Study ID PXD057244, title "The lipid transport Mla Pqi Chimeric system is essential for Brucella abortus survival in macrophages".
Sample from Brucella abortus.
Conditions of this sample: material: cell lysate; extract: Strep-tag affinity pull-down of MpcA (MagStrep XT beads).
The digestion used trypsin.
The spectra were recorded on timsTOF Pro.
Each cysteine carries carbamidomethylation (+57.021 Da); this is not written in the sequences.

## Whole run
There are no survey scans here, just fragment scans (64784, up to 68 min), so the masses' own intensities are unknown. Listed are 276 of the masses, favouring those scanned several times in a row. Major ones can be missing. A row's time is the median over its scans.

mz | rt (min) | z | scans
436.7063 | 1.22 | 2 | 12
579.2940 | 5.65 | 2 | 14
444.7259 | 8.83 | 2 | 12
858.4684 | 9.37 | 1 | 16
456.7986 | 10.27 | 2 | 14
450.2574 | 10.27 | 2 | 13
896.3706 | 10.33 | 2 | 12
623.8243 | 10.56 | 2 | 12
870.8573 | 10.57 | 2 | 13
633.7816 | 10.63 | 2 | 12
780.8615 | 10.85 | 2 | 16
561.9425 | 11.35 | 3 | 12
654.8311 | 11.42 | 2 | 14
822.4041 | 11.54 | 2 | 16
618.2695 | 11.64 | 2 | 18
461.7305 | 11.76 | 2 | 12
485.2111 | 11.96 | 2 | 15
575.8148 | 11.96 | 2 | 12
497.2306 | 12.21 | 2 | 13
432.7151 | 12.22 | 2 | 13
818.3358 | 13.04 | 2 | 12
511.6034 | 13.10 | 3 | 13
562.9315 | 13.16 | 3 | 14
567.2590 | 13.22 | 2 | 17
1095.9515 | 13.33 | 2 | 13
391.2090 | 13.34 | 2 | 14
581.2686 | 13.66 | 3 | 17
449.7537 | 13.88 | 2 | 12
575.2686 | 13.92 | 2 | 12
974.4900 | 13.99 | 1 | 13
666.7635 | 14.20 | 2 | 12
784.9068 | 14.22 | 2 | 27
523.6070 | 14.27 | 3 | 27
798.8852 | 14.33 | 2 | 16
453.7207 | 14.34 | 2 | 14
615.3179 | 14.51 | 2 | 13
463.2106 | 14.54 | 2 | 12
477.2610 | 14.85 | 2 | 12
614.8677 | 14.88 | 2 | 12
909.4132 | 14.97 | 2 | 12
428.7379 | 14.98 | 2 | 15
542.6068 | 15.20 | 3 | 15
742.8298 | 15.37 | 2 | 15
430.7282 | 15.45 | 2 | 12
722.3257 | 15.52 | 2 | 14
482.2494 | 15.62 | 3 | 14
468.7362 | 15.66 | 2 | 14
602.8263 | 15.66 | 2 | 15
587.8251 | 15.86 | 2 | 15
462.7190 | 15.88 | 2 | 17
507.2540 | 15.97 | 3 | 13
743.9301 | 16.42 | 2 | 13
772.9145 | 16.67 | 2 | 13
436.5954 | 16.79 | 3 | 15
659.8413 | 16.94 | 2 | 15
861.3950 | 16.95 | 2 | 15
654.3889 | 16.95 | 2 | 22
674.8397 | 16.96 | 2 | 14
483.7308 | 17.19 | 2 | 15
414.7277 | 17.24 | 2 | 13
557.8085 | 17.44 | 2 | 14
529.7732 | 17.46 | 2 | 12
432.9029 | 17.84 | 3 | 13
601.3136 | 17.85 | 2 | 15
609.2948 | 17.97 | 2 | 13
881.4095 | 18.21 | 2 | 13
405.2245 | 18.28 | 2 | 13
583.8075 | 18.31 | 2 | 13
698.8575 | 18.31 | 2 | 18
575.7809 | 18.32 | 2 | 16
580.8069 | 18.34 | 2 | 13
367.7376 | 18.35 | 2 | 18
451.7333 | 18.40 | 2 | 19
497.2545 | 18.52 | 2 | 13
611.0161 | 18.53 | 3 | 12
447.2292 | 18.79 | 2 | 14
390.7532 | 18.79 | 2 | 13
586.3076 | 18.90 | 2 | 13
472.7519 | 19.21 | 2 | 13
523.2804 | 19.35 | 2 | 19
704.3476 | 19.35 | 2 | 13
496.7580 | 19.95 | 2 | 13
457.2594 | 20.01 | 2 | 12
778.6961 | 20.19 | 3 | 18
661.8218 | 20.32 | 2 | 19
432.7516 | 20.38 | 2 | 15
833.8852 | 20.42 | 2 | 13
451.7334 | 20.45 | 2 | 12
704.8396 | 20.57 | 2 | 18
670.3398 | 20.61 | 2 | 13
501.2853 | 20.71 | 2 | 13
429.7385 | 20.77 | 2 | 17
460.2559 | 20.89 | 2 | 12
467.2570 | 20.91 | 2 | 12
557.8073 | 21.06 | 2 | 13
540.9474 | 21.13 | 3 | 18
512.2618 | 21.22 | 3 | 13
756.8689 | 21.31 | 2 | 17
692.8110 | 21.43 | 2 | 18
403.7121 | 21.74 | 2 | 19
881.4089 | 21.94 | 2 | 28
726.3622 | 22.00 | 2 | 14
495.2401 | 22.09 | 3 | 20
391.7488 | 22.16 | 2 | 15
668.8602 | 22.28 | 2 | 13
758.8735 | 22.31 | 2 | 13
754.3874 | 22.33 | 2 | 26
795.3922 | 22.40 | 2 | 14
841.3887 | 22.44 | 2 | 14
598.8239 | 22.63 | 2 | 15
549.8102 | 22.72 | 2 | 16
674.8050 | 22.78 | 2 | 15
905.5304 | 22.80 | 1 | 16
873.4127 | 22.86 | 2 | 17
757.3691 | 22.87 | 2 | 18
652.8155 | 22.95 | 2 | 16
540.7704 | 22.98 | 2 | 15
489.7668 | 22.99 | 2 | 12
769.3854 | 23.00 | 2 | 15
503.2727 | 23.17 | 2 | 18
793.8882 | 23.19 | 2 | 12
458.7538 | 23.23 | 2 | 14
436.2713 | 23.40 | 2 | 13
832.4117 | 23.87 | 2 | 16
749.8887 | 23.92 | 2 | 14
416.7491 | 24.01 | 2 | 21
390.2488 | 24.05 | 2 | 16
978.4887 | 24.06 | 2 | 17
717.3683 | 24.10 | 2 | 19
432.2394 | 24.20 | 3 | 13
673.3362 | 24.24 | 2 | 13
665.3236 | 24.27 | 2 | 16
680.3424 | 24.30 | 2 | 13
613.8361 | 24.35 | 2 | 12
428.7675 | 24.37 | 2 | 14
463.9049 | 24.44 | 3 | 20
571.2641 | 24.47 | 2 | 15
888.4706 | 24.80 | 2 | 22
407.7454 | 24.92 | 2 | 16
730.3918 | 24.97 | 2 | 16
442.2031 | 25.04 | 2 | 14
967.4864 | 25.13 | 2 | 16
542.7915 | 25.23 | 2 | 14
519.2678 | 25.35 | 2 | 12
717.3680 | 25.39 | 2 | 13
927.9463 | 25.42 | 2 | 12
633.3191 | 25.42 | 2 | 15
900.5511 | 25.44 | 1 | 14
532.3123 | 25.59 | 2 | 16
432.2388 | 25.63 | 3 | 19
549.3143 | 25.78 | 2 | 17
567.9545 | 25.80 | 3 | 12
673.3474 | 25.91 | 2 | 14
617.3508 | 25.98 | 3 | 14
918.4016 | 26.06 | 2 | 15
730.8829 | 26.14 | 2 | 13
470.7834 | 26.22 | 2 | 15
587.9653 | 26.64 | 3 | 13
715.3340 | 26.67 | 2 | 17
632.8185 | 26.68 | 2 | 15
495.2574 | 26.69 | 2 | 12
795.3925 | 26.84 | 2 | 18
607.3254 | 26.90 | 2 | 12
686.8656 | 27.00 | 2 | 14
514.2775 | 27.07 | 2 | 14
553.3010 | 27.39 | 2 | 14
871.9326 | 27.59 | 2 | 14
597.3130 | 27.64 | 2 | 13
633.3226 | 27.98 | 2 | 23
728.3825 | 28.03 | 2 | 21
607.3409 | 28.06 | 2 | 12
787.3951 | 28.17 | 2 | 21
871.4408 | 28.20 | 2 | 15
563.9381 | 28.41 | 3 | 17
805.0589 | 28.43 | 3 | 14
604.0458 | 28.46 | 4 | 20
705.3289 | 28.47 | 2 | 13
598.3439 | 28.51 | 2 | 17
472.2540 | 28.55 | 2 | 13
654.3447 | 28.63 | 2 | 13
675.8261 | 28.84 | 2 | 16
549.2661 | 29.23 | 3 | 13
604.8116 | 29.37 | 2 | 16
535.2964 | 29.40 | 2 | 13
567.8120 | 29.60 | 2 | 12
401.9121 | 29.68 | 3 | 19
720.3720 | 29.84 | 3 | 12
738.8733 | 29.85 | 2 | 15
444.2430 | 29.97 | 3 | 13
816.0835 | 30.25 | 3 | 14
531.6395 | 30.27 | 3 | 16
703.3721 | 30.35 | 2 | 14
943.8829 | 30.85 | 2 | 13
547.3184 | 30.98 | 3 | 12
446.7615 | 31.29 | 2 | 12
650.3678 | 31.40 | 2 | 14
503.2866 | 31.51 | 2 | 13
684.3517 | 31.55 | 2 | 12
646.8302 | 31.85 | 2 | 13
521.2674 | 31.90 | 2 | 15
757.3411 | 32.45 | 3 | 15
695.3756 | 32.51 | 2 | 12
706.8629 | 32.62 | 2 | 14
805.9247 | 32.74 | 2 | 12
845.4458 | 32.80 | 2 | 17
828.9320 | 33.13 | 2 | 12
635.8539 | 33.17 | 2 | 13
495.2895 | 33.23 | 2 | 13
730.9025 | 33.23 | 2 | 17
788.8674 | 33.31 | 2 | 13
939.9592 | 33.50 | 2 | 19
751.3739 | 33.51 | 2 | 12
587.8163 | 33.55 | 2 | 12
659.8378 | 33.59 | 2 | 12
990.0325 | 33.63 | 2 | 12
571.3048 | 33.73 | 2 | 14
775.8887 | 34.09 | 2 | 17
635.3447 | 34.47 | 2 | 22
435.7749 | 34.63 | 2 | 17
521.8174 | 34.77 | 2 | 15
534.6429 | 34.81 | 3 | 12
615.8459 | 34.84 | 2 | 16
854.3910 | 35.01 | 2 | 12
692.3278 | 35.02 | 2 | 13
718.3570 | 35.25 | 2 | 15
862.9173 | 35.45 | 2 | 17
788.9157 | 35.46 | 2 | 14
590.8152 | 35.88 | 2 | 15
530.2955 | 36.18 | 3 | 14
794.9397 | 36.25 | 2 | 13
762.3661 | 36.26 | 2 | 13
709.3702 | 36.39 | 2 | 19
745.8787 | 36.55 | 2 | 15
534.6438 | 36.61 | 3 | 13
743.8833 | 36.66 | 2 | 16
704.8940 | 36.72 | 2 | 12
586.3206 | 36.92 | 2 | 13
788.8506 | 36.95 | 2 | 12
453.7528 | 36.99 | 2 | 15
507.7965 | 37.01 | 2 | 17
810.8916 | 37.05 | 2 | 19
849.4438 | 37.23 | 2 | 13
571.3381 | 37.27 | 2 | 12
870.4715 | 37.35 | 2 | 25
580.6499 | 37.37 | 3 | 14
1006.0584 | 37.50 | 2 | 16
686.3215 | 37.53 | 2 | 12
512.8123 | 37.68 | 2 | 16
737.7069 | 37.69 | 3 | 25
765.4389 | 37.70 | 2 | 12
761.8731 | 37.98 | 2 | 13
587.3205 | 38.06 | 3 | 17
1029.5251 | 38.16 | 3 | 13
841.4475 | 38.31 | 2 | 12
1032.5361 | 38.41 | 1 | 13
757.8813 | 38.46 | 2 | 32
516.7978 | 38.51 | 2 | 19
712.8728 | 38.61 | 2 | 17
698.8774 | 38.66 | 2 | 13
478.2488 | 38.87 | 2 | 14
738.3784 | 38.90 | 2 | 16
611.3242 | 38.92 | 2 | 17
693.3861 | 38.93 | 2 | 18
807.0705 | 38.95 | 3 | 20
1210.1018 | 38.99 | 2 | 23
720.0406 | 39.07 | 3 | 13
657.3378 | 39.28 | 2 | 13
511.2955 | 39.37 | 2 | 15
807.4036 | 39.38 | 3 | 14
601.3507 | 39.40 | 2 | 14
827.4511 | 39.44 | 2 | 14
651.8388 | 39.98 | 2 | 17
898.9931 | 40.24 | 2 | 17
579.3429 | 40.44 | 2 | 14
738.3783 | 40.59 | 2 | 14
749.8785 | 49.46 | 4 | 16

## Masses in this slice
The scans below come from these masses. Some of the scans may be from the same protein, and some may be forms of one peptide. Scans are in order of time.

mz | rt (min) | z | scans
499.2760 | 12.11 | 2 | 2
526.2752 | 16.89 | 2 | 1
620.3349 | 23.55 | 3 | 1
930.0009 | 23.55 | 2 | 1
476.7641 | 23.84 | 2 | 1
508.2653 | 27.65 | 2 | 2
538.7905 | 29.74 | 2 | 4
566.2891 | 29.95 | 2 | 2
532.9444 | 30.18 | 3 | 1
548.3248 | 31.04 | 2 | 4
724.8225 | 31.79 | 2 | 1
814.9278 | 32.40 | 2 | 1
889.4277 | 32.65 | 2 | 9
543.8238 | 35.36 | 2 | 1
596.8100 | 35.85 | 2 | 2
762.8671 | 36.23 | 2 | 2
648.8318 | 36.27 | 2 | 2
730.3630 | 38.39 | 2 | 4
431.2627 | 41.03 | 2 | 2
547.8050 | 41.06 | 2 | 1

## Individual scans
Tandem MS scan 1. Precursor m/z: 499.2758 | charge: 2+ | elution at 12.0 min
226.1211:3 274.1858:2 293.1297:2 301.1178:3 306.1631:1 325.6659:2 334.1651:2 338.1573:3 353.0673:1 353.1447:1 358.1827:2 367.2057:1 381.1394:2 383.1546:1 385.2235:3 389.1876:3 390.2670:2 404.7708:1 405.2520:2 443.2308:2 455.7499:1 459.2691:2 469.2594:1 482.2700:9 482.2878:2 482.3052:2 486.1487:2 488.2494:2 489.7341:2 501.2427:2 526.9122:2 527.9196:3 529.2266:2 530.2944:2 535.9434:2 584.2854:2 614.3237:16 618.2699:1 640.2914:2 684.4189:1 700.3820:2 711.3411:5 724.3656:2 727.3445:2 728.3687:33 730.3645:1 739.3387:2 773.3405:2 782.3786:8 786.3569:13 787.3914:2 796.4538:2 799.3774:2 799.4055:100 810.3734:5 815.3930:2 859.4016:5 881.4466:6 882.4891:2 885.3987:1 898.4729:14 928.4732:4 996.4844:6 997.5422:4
Proposed sequence: VVANDPQVR (confidence 99%)
Protein: Lipoprotein, hypothetical (BruAb1_0354, Q57F31)
Annotated peaks: {"274.1858": "y2", "385.2235": "y3-17", "482.2700": "y4-17", "614.3237": "y5", "711.3411": "y6-17", "724.3656": "b7", "728.3687": "y6", "782.3786": "y7-17", "799.4055": "y7", "881.4466": "y8-17", "898.4729": "y8", "997.5422": "p"}

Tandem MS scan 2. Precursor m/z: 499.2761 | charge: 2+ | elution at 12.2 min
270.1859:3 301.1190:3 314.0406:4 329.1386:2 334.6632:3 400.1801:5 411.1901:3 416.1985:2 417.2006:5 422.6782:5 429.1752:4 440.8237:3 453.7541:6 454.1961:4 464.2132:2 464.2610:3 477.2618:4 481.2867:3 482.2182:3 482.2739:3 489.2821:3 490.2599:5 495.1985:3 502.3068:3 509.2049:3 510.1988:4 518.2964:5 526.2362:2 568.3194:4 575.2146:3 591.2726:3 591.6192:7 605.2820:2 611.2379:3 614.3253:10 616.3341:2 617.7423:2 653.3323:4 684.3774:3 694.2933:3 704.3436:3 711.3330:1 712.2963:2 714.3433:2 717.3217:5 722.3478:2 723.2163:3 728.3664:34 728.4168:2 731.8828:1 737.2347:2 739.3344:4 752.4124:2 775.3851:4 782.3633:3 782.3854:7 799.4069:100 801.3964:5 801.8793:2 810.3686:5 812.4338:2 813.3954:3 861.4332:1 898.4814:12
Same precursor as scan 1 and at about the same time. Shared peaks include scan 1's y5, y6, y7 and y8.
Proposed sequence: VVANDPQVR (confidence 98%)
Protein: Lipoprotein, hypothetical (BruAb1_0354, Q57F31)
Annotated peaks: {"270.1859": "b3", "400.1801": "internal VAND", "481.2867": "y4-18", "482.2182": "b5-17", "482.2739": "y4-17", "490.2599": "p-18^2", "614.3253": "y5", "711.3330": "y6-17", "728.3664": "y6", "782.3854": "y7-17", "799.4069": "y7", "898.4814": "y8"}

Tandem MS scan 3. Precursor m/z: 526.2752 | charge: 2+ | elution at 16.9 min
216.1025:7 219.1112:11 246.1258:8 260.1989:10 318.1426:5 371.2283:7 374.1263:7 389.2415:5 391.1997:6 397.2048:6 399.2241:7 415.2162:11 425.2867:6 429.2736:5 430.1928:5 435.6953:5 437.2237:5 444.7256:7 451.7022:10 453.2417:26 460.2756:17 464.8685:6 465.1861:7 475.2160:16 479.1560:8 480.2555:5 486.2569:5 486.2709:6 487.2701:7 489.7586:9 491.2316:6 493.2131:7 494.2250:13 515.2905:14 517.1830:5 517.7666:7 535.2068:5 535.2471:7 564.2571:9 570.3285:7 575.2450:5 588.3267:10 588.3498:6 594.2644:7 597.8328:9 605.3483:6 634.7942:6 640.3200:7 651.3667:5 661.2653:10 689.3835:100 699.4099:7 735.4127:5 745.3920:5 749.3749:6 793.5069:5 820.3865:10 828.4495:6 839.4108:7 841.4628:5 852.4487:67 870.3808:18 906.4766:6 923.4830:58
Proposed sequence: unidentified

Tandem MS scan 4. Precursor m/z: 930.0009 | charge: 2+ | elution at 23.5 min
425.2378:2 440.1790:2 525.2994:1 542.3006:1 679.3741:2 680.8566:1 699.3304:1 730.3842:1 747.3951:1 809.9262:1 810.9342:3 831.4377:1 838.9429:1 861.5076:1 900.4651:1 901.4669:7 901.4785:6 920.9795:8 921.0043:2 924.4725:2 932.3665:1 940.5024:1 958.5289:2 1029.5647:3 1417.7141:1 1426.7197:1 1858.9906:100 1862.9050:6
Proposed sequence: QILSTDATKPGATSDVVR (confidence 60%)
Protein: tRNA-dihydrouridine(20/20a) synthase (dusA, Q57DP3), if the peptide is right
Annotated peaks: {"425.2378": "b4-17", "525.2994": "b5-18", "730.3842": "y7-17", "747.3951": "y7", "901.4785": "y9", "920.9795": "p-18^2", "940.5024": "b9-18", "958.5289": "b9", "1029.5647": "y10", "1417.7141": "y14", "1858.9906": "p"}

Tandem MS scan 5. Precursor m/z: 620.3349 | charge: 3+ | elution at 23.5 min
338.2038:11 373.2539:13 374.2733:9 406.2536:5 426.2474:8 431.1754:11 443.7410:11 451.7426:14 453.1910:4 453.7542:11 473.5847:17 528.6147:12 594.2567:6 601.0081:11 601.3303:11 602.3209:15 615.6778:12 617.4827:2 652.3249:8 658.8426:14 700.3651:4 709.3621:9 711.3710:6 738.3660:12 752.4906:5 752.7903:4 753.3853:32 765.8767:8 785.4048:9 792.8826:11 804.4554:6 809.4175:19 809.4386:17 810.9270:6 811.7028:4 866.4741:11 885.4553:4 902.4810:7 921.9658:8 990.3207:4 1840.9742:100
Proposed sequence: QILSTDATKPGATSDVVR (confidence 90%)
Protein: tRNA-dihydrouridine(20/20a) synthase (dusA, Q57DP3)
Annotated peaks: {"338.2038": "b3-17", "373.2539": "y3", "601.3303": "y12^2", "658.8426": "y13^2", "700.3651": "y14-18^2", "709.3621": "y14^2", "711.3710": "b7-18", "809.4175": "y16^2"}

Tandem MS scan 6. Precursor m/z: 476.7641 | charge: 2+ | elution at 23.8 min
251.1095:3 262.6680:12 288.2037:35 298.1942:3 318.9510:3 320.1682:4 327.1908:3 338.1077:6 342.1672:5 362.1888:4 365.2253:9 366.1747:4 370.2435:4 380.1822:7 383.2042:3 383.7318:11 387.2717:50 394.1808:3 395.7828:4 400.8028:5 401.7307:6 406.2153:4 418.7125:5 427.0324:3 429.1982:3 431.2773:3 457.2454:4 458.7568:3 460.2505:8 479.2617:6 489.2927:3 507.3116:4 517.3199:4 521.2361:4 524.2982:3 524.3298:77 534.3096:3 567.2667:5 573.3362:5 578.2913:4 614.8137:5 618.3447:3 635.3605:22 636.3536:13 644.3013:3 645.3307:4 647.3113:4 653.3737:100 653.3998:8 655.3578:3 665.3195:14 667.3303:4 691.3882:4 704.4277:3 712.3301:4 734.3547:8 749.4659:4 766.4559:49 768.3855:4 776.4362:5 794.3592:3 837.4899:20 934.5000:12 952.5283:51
Proposed sequence: DALEHVLR (confidence 99%)
Protein: Lipoprotein, hypothetical (BruAb1_0354, Q57F31)
Annotated peaks: {"262.6680": "y4^2", "288.2037": "y2", "327.1908": "y5^2", "366.1747": "internal EHV", "370.2435": "y3-17", "383.7318": "y6^2", "387.2717": "y3", "429.1982": "b4", "479.2617": "internal LEHV", "524.3298": "y4", "635.3605": "y5-18", "636.3536": "y5-17", "647.3113": "b6-18", "653.3737": "y5", "665.3195": "b6", "766.4559": "y6", "837.4899": "y7"}

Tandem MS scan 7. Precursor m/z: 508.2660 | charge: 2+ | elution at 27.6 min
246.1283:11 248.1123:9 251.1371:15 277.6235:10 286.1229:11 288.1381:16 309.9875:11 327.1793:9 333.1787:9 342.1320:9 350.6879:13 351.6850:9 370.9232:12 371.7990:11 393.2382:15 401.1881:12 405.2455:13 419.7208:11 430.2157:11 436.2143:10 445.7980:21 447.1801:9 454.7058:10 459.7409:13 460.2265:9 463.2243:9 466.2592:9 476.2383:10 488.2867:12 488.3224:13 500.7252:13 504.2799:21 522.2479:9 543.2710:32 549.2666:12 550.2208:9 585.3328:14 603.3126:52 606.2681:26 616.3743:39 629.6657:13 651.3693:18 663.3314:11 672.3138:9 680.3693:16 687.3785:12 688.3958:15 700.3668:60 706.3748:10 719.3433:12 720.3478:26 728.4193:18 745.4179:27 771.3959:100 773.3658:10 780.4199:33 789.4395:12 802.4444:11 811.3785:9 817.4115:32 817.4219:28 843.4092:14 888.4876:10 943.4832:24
Proposed sequence: MIAPDELAR (confidence 99%)
Protein: Uncharacterized protein (BruAb1_1461, Q57C45)
Annotated peaks: {"342.1320": "internal PDE", "350.6879": "y6^2", "488.2867": "y4", "603.3126": "y5", "700.3668": "y6", "771.3959": "y7"}

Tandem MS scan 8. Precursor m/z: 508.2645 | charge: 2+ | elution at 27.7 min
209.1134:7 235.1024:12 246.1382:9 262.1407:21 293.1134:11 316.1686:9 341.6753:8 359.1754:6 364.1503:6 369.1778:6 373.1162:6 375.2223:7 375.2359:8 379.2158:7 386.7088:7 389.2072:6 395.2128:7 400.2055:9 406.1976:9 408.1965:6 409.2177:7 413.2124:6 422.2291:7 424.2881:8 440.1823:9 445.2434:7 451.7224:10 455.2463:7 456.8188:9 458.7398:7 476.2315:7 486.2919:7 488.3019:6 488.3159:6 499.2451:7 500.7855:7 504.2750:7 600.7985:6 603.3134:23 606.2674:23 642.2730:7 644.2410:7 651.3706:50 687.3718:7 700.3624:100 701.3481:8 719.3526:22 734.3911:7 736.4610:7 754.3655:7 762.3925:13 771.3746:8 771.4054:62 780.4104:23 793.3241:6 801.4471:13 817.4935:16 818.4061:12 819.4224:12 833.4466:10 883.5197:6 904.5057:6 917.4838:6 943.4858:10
Proposed sequence: AYEYLIDK with an M+1 precursor (confidence 90%)
Protein: site-specific DNA-methyltransferase (adenine-specific) (hsdM, Q578W4)
Annotated peaks: {"262.1407": "y2", "364.1503": "b3", "375.2223": "y3", "488.3019": "y4", "499.2451": "p-17^2", "651.3706": "y5", "762.3925": "y6-18", "780.4104": "y6", "943.4858": "y7"}

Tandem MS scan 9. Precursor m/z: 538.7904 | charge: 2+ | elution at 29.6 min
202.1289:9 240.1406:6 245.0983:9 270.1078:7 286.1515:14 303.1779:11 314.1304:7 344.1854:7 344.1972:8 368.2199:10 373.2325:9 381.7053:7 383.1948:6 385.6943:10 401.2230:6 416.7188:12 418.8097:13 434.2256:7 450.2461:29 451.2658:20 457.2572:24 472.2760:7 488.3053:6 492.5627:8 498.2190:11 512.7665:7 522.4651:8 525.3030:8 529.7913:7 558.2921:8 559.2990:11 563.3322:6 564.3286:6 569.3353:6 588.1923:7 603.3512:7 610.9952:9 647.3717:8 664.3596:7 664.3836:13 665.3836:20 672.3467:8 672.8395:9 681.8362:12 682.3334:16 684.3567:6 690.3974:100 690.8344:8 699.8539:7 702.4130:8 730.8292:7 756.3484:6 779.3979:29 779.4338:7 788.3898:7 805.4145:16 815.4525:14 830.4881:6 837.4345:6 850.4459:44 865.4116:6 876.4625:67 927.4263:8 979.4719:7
Proposed sequence: TVADPAAYIR (confidence 90%)
Protein: alcohol dehydrogenase (BruAb1_0198, Q57FH6)
Annotated peaks: {"383.1948": "internal VADP", "451.2658": "y3", "529.7913": "p-18^2", "690.3974": "y6", "788.3898": "y7-17", "805.4145": "y7", "876.4625": "y8"}

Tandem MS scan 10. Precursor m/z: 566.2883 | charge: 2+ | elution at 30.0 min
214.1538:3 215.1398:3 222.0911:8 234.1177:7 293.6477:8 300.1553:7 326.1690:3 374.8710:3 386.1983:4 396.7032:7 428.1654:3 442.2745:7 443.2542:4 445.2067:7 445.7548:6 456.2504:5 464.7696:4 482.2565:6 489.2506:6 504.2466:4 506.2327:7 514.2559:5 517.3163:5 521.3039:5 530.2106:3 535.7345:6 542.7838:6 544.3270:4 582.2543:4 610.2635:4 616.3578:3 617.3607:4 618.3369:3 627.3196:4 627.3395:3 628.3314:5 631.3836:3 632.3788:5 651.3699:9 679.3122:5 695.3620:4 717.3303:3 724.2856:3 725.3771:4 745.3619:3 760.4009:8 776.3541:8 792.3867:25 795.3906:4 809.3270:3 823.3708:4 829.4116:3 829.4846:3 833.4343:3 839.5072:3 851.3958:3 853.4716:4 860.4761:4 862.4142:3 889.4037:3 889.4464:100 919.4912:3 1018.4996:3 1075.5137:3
Proposed sequence: EIPPLDYER (confidence 80%)
Protein: tRNA-dihydrouridine(20/20a) synthase (dusA, Q57DP3), if the peptide is right
Annotated peaks: {"215.1398": "a2", "326.1690": "internal PLD", "396.7032": "y6^2", "582.2543": "y4", "792.3867": "y6", "889.4464": "y7"}

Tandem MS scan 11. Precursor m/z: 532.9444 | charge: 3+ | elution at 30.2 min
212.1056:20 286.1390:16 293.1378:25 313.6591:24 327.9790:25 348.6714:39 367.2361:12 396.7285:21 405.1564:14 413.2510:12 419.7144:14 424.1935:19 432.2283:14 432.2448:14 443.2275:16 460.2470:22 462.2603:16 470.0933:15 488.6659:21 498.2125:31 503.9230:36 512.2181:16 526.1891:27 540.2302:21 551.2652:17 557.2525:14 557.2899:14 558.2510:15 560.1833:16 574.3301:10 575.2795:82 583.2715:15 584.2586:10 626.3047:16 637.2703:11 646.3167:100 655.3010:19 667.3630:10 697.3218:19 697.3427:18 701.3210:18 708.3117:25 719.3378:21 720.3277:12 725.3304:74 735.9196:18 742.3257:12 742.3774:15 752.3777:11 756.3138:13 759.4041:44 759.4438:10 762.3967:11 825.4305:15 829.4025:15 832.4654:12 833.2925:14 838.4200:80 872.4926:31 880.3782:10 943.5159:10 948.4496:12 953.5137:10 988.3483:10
Proposed sequence: AAYHNPALLADVDAR (confidence 99%)
Protein: tRNA-dihydrouridine(20/20a) synthase (dusA, Q57DP3)
Annotated peaks: {"286.1390": "internal ADV", "419.7144": "b8^2", "443.2275": "y4-17", "460.2470": "y4", "540.2302": "b5-17", "557.2525": "b5", "558.2510": "y5-17", "575.2795": "y5", "637.2703": "b6-17", "646.3167": "y6", "697.3427": "a7", "708.3117": "b7-17", "725.3304": "b7", "742.3774": "y7-17", "759.4041": "y7", "838.4200": "b8", "872.4926": "y8", "943.5159": "y9"}

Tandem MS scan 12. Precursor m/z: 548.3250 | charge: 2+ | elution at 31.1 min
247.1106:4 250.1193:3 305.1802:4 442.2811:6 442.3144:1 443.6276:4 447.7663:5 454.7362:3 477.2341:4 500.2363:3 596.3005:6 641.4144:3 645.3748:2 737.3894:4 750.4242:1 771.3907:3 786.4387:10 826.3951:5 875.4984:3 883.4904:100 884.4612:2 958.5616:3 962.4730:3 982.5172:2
Proposed sequence: VLPPVLSGGEK (confidence 90%)
Protein: Cell division ATP-binding protein FtsE (ftsE, Q57AQ8)
Annotated peaks: {"477.2341": "y5", "786.4387": "y8", "883.4904": "y9"}

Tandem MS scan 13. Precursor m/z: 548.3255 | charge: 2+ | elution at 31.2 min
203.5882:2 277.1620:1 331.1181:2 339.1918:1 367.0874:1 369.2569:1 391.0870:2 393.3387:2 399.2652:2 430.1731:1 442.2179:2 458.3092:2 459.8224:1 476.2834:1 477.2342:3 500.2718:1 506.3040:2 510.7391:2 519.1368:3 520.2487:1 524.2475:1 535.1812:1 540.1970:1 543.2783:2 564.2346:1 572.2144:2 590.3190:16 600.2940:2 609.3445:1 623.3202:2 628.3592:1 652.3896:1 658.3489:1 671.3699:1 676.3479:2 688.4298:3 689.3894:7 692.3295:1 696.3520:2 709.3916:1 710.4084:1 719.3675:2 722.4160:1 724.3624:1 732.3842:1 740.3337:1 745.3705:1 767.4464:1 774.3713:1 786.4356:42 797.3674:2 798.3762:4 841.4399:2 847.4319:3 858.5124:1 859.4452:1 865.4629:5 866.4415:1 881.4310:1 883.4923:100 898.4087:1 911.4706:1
Same precursor as scan 12 and at about the same time. Recurring here: that scan's y5, y8 and y9.
Proposed sequence: VLPPVLSGGEK (confidence 99%)
Protein: Cell division ATP-binding protein FtsE (ftsE, Q57AQ8)
Annotated peaks: {"477.2342": "y5", "590.3190": "y6", "671.3699": "y7-18", "689.3894": "y7", "786.4356": "y8", "883.4923": "y9"}

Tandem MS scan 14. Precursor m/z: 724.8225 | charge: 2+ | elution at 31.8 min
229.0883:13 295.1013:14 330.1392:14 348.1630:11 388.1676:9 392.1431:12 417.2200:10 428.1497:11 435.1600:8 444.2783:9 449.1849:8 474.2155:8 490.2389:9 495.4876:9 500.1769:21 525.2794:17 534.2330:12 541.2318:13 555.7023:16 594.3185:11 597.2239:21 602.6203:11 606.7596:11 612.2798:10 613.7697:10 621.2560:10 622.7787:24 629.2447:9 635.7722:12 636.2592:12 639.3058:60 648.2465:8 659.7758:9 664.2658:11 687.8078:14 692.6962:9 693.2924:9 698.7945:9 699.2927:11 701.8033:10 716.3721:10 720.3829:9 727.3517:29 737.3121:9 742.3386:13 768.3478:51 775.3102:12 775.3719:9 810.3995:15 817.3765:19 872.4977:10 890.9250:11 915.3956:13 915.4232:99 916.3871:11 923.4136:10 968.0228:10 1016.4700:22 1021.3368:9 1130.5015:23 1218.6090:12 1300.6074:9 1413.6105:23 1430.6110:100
Proposed sequence: GFNNTFEDSVYR (confidence 99%)
Protein: Lipoprotein, hypothetical (BruAb1_0354, Q57F31)
Annotated peaks: {"330.1392": "internal NNT", "392.1431": "internal FED", "534.2330": "b5", "613.7697": "y10-18^2", "622.7787": "y10^2", "639.3058": "y5", "664.2658": "b6-17", "687.8078": "y11-17^2", "768.3478": "y6", "915.4232": "y7", "1016.4700": "y8", "1130.5015": "y9"}

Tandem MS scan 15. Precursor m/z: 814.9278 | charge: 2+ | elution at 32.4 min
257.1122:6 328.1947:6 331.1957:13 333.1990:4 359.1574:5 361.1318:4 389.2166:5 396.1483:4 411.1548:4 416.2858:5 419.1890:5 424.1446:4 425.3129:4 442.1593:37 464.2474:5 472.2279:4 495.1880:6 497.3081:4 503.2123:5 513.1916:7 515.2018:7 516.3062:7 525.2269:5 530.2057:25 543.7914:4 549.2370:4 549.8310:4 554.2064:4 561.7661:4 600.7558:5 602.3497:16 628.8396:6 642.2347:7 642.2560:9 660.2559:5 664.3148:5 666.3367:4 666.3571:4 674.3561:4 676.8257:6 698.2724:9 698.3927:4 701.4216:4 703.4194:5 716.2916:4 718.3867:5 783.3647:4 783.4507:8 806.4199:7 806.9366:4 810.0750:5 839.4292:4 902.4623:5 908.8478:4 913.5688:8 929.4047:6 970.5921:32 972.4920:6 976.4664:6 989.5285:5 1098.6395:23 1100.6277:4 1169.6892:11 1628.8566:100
Proposed sequence: ETDGGAQGVLVTAVSPK (confidence 90%)
Protein: alcohol dehydrogenase (BruAb1_0198, Q57FH6)
Annotated peaks: {"331.1957": "y3", "442.1593": "b5-18", "513.1916": "b6-18", "549.8310": "y11^2", "602.3497": "y6", "642.2347": "b7-17", "698.2724": "b8-18", "701.4216": "y7", "716.2916": "b8", "806.4199": "p-17^2", "913.5688": "y9", "970.5921": "y10", "1098.6395": "y11", "1169.6892": "y12", "1628.8566": "p"}

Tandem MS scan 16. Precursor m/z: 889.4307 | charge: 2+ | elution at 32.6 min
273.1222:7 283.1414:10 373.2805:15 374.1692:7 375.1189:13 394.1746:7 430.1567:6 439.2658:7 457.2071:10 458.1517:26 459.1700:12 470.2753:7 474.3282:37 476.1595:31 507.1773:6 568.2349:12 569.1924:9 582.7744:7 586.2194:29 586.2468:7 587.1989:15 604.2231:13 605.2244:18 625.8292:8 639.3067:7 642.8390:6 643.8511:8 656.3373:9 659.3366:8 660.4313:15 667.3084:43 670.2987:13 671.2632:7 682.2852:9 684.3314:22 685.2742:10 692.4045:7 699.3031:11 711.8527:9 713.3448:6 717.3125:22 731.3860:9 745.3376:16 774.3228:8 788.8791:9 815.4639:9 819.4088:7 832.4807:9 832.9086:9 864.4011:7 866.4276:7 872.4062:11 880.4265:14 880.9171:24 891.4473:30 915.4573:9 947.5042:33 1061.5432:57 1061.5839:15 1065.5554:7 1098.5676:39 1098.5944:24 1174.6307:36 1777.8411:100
Proposed sequence: unknown

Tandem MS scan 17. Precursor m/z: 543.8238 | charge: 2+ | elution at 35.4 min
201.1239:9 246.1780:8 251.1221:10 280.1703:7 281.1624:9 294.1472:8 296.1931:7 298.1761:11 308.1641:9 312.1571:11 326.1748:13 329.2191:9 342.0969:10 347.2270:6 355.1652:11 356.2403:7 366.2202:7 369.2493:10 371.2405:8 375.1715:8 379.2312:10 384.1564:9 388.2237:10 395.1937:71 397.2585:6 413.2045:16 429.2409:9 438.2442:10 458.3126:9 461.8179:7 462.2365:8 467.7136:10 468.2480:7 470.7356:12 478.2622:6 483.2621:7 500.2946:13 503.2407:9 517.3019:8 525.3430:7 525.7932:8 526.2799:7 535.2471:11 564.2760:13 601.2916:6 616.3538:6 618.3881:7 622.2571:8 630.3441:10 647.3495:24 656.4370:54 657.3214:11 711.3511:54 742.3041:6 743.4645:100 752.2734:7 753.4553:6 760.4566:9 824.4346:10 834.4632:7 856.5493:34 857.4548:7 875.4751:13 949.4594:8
Proposed sequence: ETISIPVTVK (confidence 99%)
Protein: tRNA-dihydrouridine(20/20a) synthase (dusA, Q57DP3)
Annotated peaks: {"246.1780": "y2", "298.1761": "internal SIP", "326.1748": "b3-18", "329.2191": "y3-18", "347.2270": "y3", "413.2045": "b4-18", "525.3430": "y5-18", "526.2799": "b5-18", "656.4370": "y6", "743.4645": "y7", "856.5493": "y8"}

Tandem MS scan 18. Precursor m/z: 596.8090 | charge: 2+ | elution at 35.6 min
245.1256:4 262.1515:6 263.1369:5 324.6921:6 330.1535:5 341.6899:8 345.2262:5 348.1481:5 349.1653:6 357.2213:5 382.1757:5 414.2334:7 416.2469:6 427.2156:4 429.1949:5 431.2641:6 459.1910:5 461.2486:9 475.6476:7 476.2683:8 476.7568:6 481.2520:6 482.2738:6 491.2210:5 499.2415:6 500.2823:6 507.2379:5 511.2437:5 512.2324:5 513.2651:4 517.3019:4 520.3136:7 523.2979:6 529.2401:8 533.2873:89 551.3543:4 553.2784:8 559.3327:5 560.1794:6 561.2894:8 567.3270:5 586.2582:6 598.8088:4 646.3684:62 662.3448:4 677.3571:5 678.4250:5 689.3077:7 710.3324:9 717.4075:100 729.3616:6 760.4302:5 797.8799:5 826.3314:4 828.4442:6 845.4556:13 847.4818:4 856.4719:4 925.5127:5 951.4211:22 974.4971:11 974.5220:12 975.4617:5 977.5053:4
Proposed sequence: AFEQALGMVAR (confidence 99%)
Protein: alcohol dehydrogenase (BruAb1_0198, Q57FH6)
Annotated peaks: {"345.2262": "y3", "459.1910": "b4-17", "476.2683": "y4", "529.2401": "b5-18", "533.2873": "y5", "561.2894": "y10^2", "646.3684": "y6", "717.4075": "y7", "828.4442": "y8-17", "845.4556": "y8", "974.4971": "y9"}

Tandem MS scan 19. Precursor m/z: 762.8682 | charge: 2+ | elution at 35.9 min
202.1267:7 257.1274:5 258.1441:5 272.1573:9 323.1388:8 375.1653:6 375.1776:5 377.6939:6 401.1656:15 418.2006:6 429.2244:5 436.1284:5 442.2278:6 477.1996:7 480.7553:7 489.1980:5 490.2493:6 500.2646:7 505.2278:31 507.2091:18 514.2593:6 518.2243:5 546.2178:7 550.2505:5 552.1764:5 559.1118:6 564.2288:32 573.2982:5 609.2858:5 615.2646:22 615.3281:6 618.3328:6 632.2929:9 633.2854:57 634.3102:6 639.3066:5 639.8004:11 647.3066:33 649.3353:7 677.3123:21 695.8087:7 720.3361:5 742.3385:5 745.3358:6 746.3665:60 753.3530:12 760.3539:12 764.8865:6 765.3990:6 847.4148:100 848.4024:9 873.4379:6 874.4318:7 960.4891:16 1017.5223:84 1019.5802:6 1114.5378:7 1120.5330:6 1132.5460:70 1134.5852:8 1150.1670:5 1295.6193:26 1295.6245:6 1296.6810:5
Proposed sequence: unassigned
Part of the spectrum fits: DLYDGLTIQDADGK [z=2] - y5 505.2278, b4 507.2091, b5 564.2288, y6 633.2854, b6 677.3123, y7 746.3665, y8 847.4148, y10 1017.5223, y11 1132.5460, y12 1295.6193

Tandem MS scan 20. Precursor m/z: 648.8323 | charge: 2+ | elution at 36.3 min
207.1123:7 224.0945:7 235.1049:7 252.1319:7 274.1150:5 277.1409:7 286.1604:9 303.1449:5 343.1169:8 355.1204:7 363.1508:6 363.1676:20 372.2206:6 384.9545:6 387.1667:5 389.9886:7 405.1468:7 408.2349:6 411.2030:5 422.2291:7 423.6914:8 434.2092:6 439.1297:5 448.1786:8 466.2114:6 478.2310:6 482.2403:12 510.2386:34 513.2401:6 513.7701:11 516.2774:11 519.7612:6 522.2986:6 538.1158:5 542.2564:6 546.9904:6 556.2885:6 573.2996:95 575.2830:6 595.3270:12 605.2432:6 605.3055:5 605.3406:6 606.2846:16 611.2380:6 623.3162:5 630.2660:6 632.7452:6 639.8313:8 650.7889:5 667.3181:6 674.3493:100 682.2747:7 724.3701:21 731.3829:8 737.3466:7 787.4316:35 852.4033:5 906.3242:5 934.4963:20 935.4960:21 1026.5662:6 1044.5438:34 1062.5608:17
Proposed sequence: SFQFLTGPSGAGK (confidence 99%)
Protein: Cell division ATP-binding protein FtsE (ftsE, Q57AQ8)
Annotated peaks: {"207.1123": "a2", "235.1049": "b2", "363.1676": "b3", "482.2403": "a4", "510.2386": "b4", "516.2774": "y6", "573.2996": "y7", "595.3270": "a5", "605.3055": "y12^2", "606.2846": "b5-17", "623.3162": "b5", "639.8313": "p-18^2", "674.3493": "y8", "724.3701": "b6", "787.4316": "y9", "934.4963": "y10", "935.4960": "y10+i", "1044.5438": "y11-18", "1062.5608": "y11"}

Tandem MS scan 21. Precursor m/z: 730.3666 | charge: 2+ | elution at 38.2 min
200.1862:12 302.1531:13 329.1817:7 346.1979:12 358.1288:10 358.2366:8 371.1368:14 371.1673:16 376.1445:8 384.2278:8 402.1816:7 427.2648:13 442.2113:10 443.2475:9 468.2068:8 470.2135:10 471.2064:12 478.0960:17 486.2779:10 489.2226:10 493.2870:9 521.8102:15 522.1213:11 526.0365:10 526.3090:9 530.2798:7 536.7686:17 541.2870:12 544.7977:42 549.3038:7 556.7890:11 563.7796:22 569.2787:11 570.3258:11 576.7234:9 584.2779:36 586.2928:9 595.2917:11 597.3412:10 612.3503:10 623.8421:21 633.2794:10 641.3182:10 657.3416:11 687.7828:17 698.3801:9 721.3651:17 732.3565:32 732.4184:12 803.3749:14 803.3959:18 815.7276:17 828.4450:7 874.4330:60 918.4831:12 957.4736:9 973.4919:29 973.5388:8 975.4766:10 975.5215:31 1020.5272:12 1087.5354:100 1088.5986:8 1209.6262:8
Proposed sequence: AMGLNVAAVDIDDR (confidence 90%)
Protein: alcohol dehydrogenase (BruAb1_0198, Q57FH6)
Annotated peaks: {"302.1531": "internal MGL", "384.2278": "internal GLNV", "470.2135": "b5-17", "569.2787": "b6-17", "586.2928": "b6", "633.2794": "y5", "657.3416": "b7", "721.3651": "p-18^2", "732.3565": "y6", "803.3959": "y7", "874.4330": "y8", "973.4919": "y9", "1087.5354": "y10"}

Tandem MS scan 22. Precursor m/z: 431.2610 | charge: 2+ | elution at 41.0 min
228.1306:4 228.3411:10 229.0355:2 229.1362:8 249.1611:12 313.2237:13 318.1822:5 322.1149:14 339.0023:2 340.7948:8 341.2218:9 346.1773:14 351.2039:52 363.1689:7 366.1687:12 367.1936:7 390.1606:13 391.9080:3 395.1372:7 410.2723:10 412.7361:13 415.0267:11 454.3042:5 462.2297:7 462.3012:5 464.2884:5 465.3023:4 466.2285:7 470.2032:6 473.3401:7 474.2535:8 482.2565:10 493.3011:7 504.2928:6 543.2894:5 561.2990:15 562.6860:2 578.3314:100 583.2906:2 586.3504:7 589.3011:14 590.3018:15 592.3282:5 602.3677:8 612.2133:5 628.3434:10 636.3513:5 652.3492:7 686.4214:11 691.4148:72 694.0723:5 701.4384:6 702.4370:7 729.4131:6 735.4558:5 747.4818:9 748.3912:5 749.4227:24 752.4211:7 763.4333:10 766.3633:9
Proposed sequence: GLINIFGK (confidence 90%)
Protein: Cell division ATP-binding protein FtsE (ftsE, Q57AQ8)
Annotated peaks: {"318.1822": "internal IFG", "351.2039": "y3", "454.3042": "internal LINI", "464.2884": "y4", "561.2990": "y5-17", "578.3314": "y5", "691.4148": "y6"}

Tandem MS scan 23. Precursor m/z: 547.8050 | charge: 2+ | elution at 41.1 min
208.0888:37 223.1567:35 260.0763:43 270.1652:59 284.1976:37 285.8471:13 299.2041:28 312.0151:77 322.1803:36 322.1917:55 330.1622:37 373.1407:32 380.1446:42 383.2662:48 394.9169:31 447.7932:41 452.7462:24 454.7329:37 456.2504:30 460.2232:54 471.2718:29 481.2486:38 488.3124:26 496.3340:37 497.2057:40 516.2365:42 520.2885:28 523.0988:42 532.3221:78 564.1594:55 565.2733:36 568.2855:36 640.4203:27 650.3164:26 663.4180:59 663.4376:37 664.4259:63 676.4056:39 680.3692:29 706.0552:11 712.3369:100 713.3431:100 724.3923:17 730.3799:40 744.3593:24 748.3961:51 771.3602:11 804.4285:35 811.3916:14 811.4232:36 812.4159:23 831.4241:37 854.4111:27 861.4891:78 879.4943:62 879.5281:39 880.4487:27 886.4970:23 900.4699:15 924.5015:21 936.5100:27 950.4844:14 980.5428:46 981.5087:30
Proposed sequence: IGIVFQDFR (confidence 90%)
Protein: Cell division ATP-binding protein FtsE (ftsE, Q57AQ8)
Annotated peaks: {"284.1976": "b3", "322.1917": "y2", "383.2662": "b4", "565.2733": "y4", "712.3369": "y5", "811.4232": "y6", "924.5015": "y7", "981.5087": "y8"}

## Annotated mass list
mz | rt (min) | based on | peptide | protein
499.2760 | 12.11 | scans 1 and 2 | VVANDPQVR | Lipoprotein, hypothetical (Q57F31)
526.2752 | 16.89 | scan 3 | unlabelled | -
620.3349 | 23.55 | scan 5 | QILSTDATKPGATSDVVR | dusA
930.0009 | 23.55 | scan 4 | QILSTDATKPGATSDVVR (uncertain) | dusA, if the peptide is right
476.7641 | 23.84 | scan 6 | DALEHVLR | Lipoprotein, hypothetical (Q57F31)
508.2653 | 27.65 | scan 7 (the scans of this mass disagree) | MIAPDELAR | Uncharacterized protein (Q57C45)
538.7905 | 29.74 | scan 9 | TVADPAAYIR | alcohol dehydrogenase (Q57FH6)
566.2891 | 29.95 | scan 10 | EIPPLDYER (uncertain) | dusA, if the peptide is right
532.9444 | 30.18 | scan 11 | AAYHNPALLADVDAR | dusA
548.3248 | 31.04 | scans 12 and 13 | VLPPVLSGGEK | ftsE
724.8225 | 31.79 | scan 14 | GFNNTFEDSVYR | Lipoprotein, hypothetical (Q57F31)
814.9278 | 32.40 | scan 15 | ETDGGAQGVLVTAVSPK | alcohol dehydrogenase (Q57FH6)
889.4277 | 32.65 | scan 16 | unlabelled | -
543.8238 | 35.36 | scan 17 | ETISIPVTVK | dusA
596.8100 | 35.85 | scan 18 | AFEQALGMVAR | alcohol dehydrogenase (Q57FH6)
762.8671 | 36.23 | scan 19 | unlabelled | -
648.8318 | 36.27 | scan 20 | SFQFLTGPSGAGK | ftsE
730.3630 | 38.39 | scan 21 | AMGLNVAAVDIDDR | alcohol dehydrogenase (Q57FH6)
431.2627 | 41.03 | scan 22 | GLINIFGK | ftsE
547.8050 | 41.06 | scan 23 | IGIVFQDFR | ftsE

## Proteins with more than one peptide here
- Scans 1, 2, 6 and 14: 3 peptides of Lipoprotein, hypothetical (BruAb1_0354, Q57F31). These scans cover residues 137-148 and 188-204 of its 413 residues.
- Scans 5, 11 and 17: 3 peptides of tRNA-dihydrouridine(20/20a) synthase (dusA, Q57DP3). These scans cover residues 136-145, 241-255 and 309-326 of its 340 residues. Scans 4 and 10 may belong here too.
- Scans 9, 15, 18 and 21: 4 peptides of alcohol dehydrogenase (BruAb1_0198, Q57FH6). These scans cover residues 190-203, 221-230 and 232-259 of its 344 residues.
- Scans 12, 13, 20, 22 and 23: 4 peptides of Cell division ATP-binding protein FtsE (ftsE, Q57AQ8). These scans cover residues 29-41, 57-64, 81-89 and 133-143 of its 219 residues.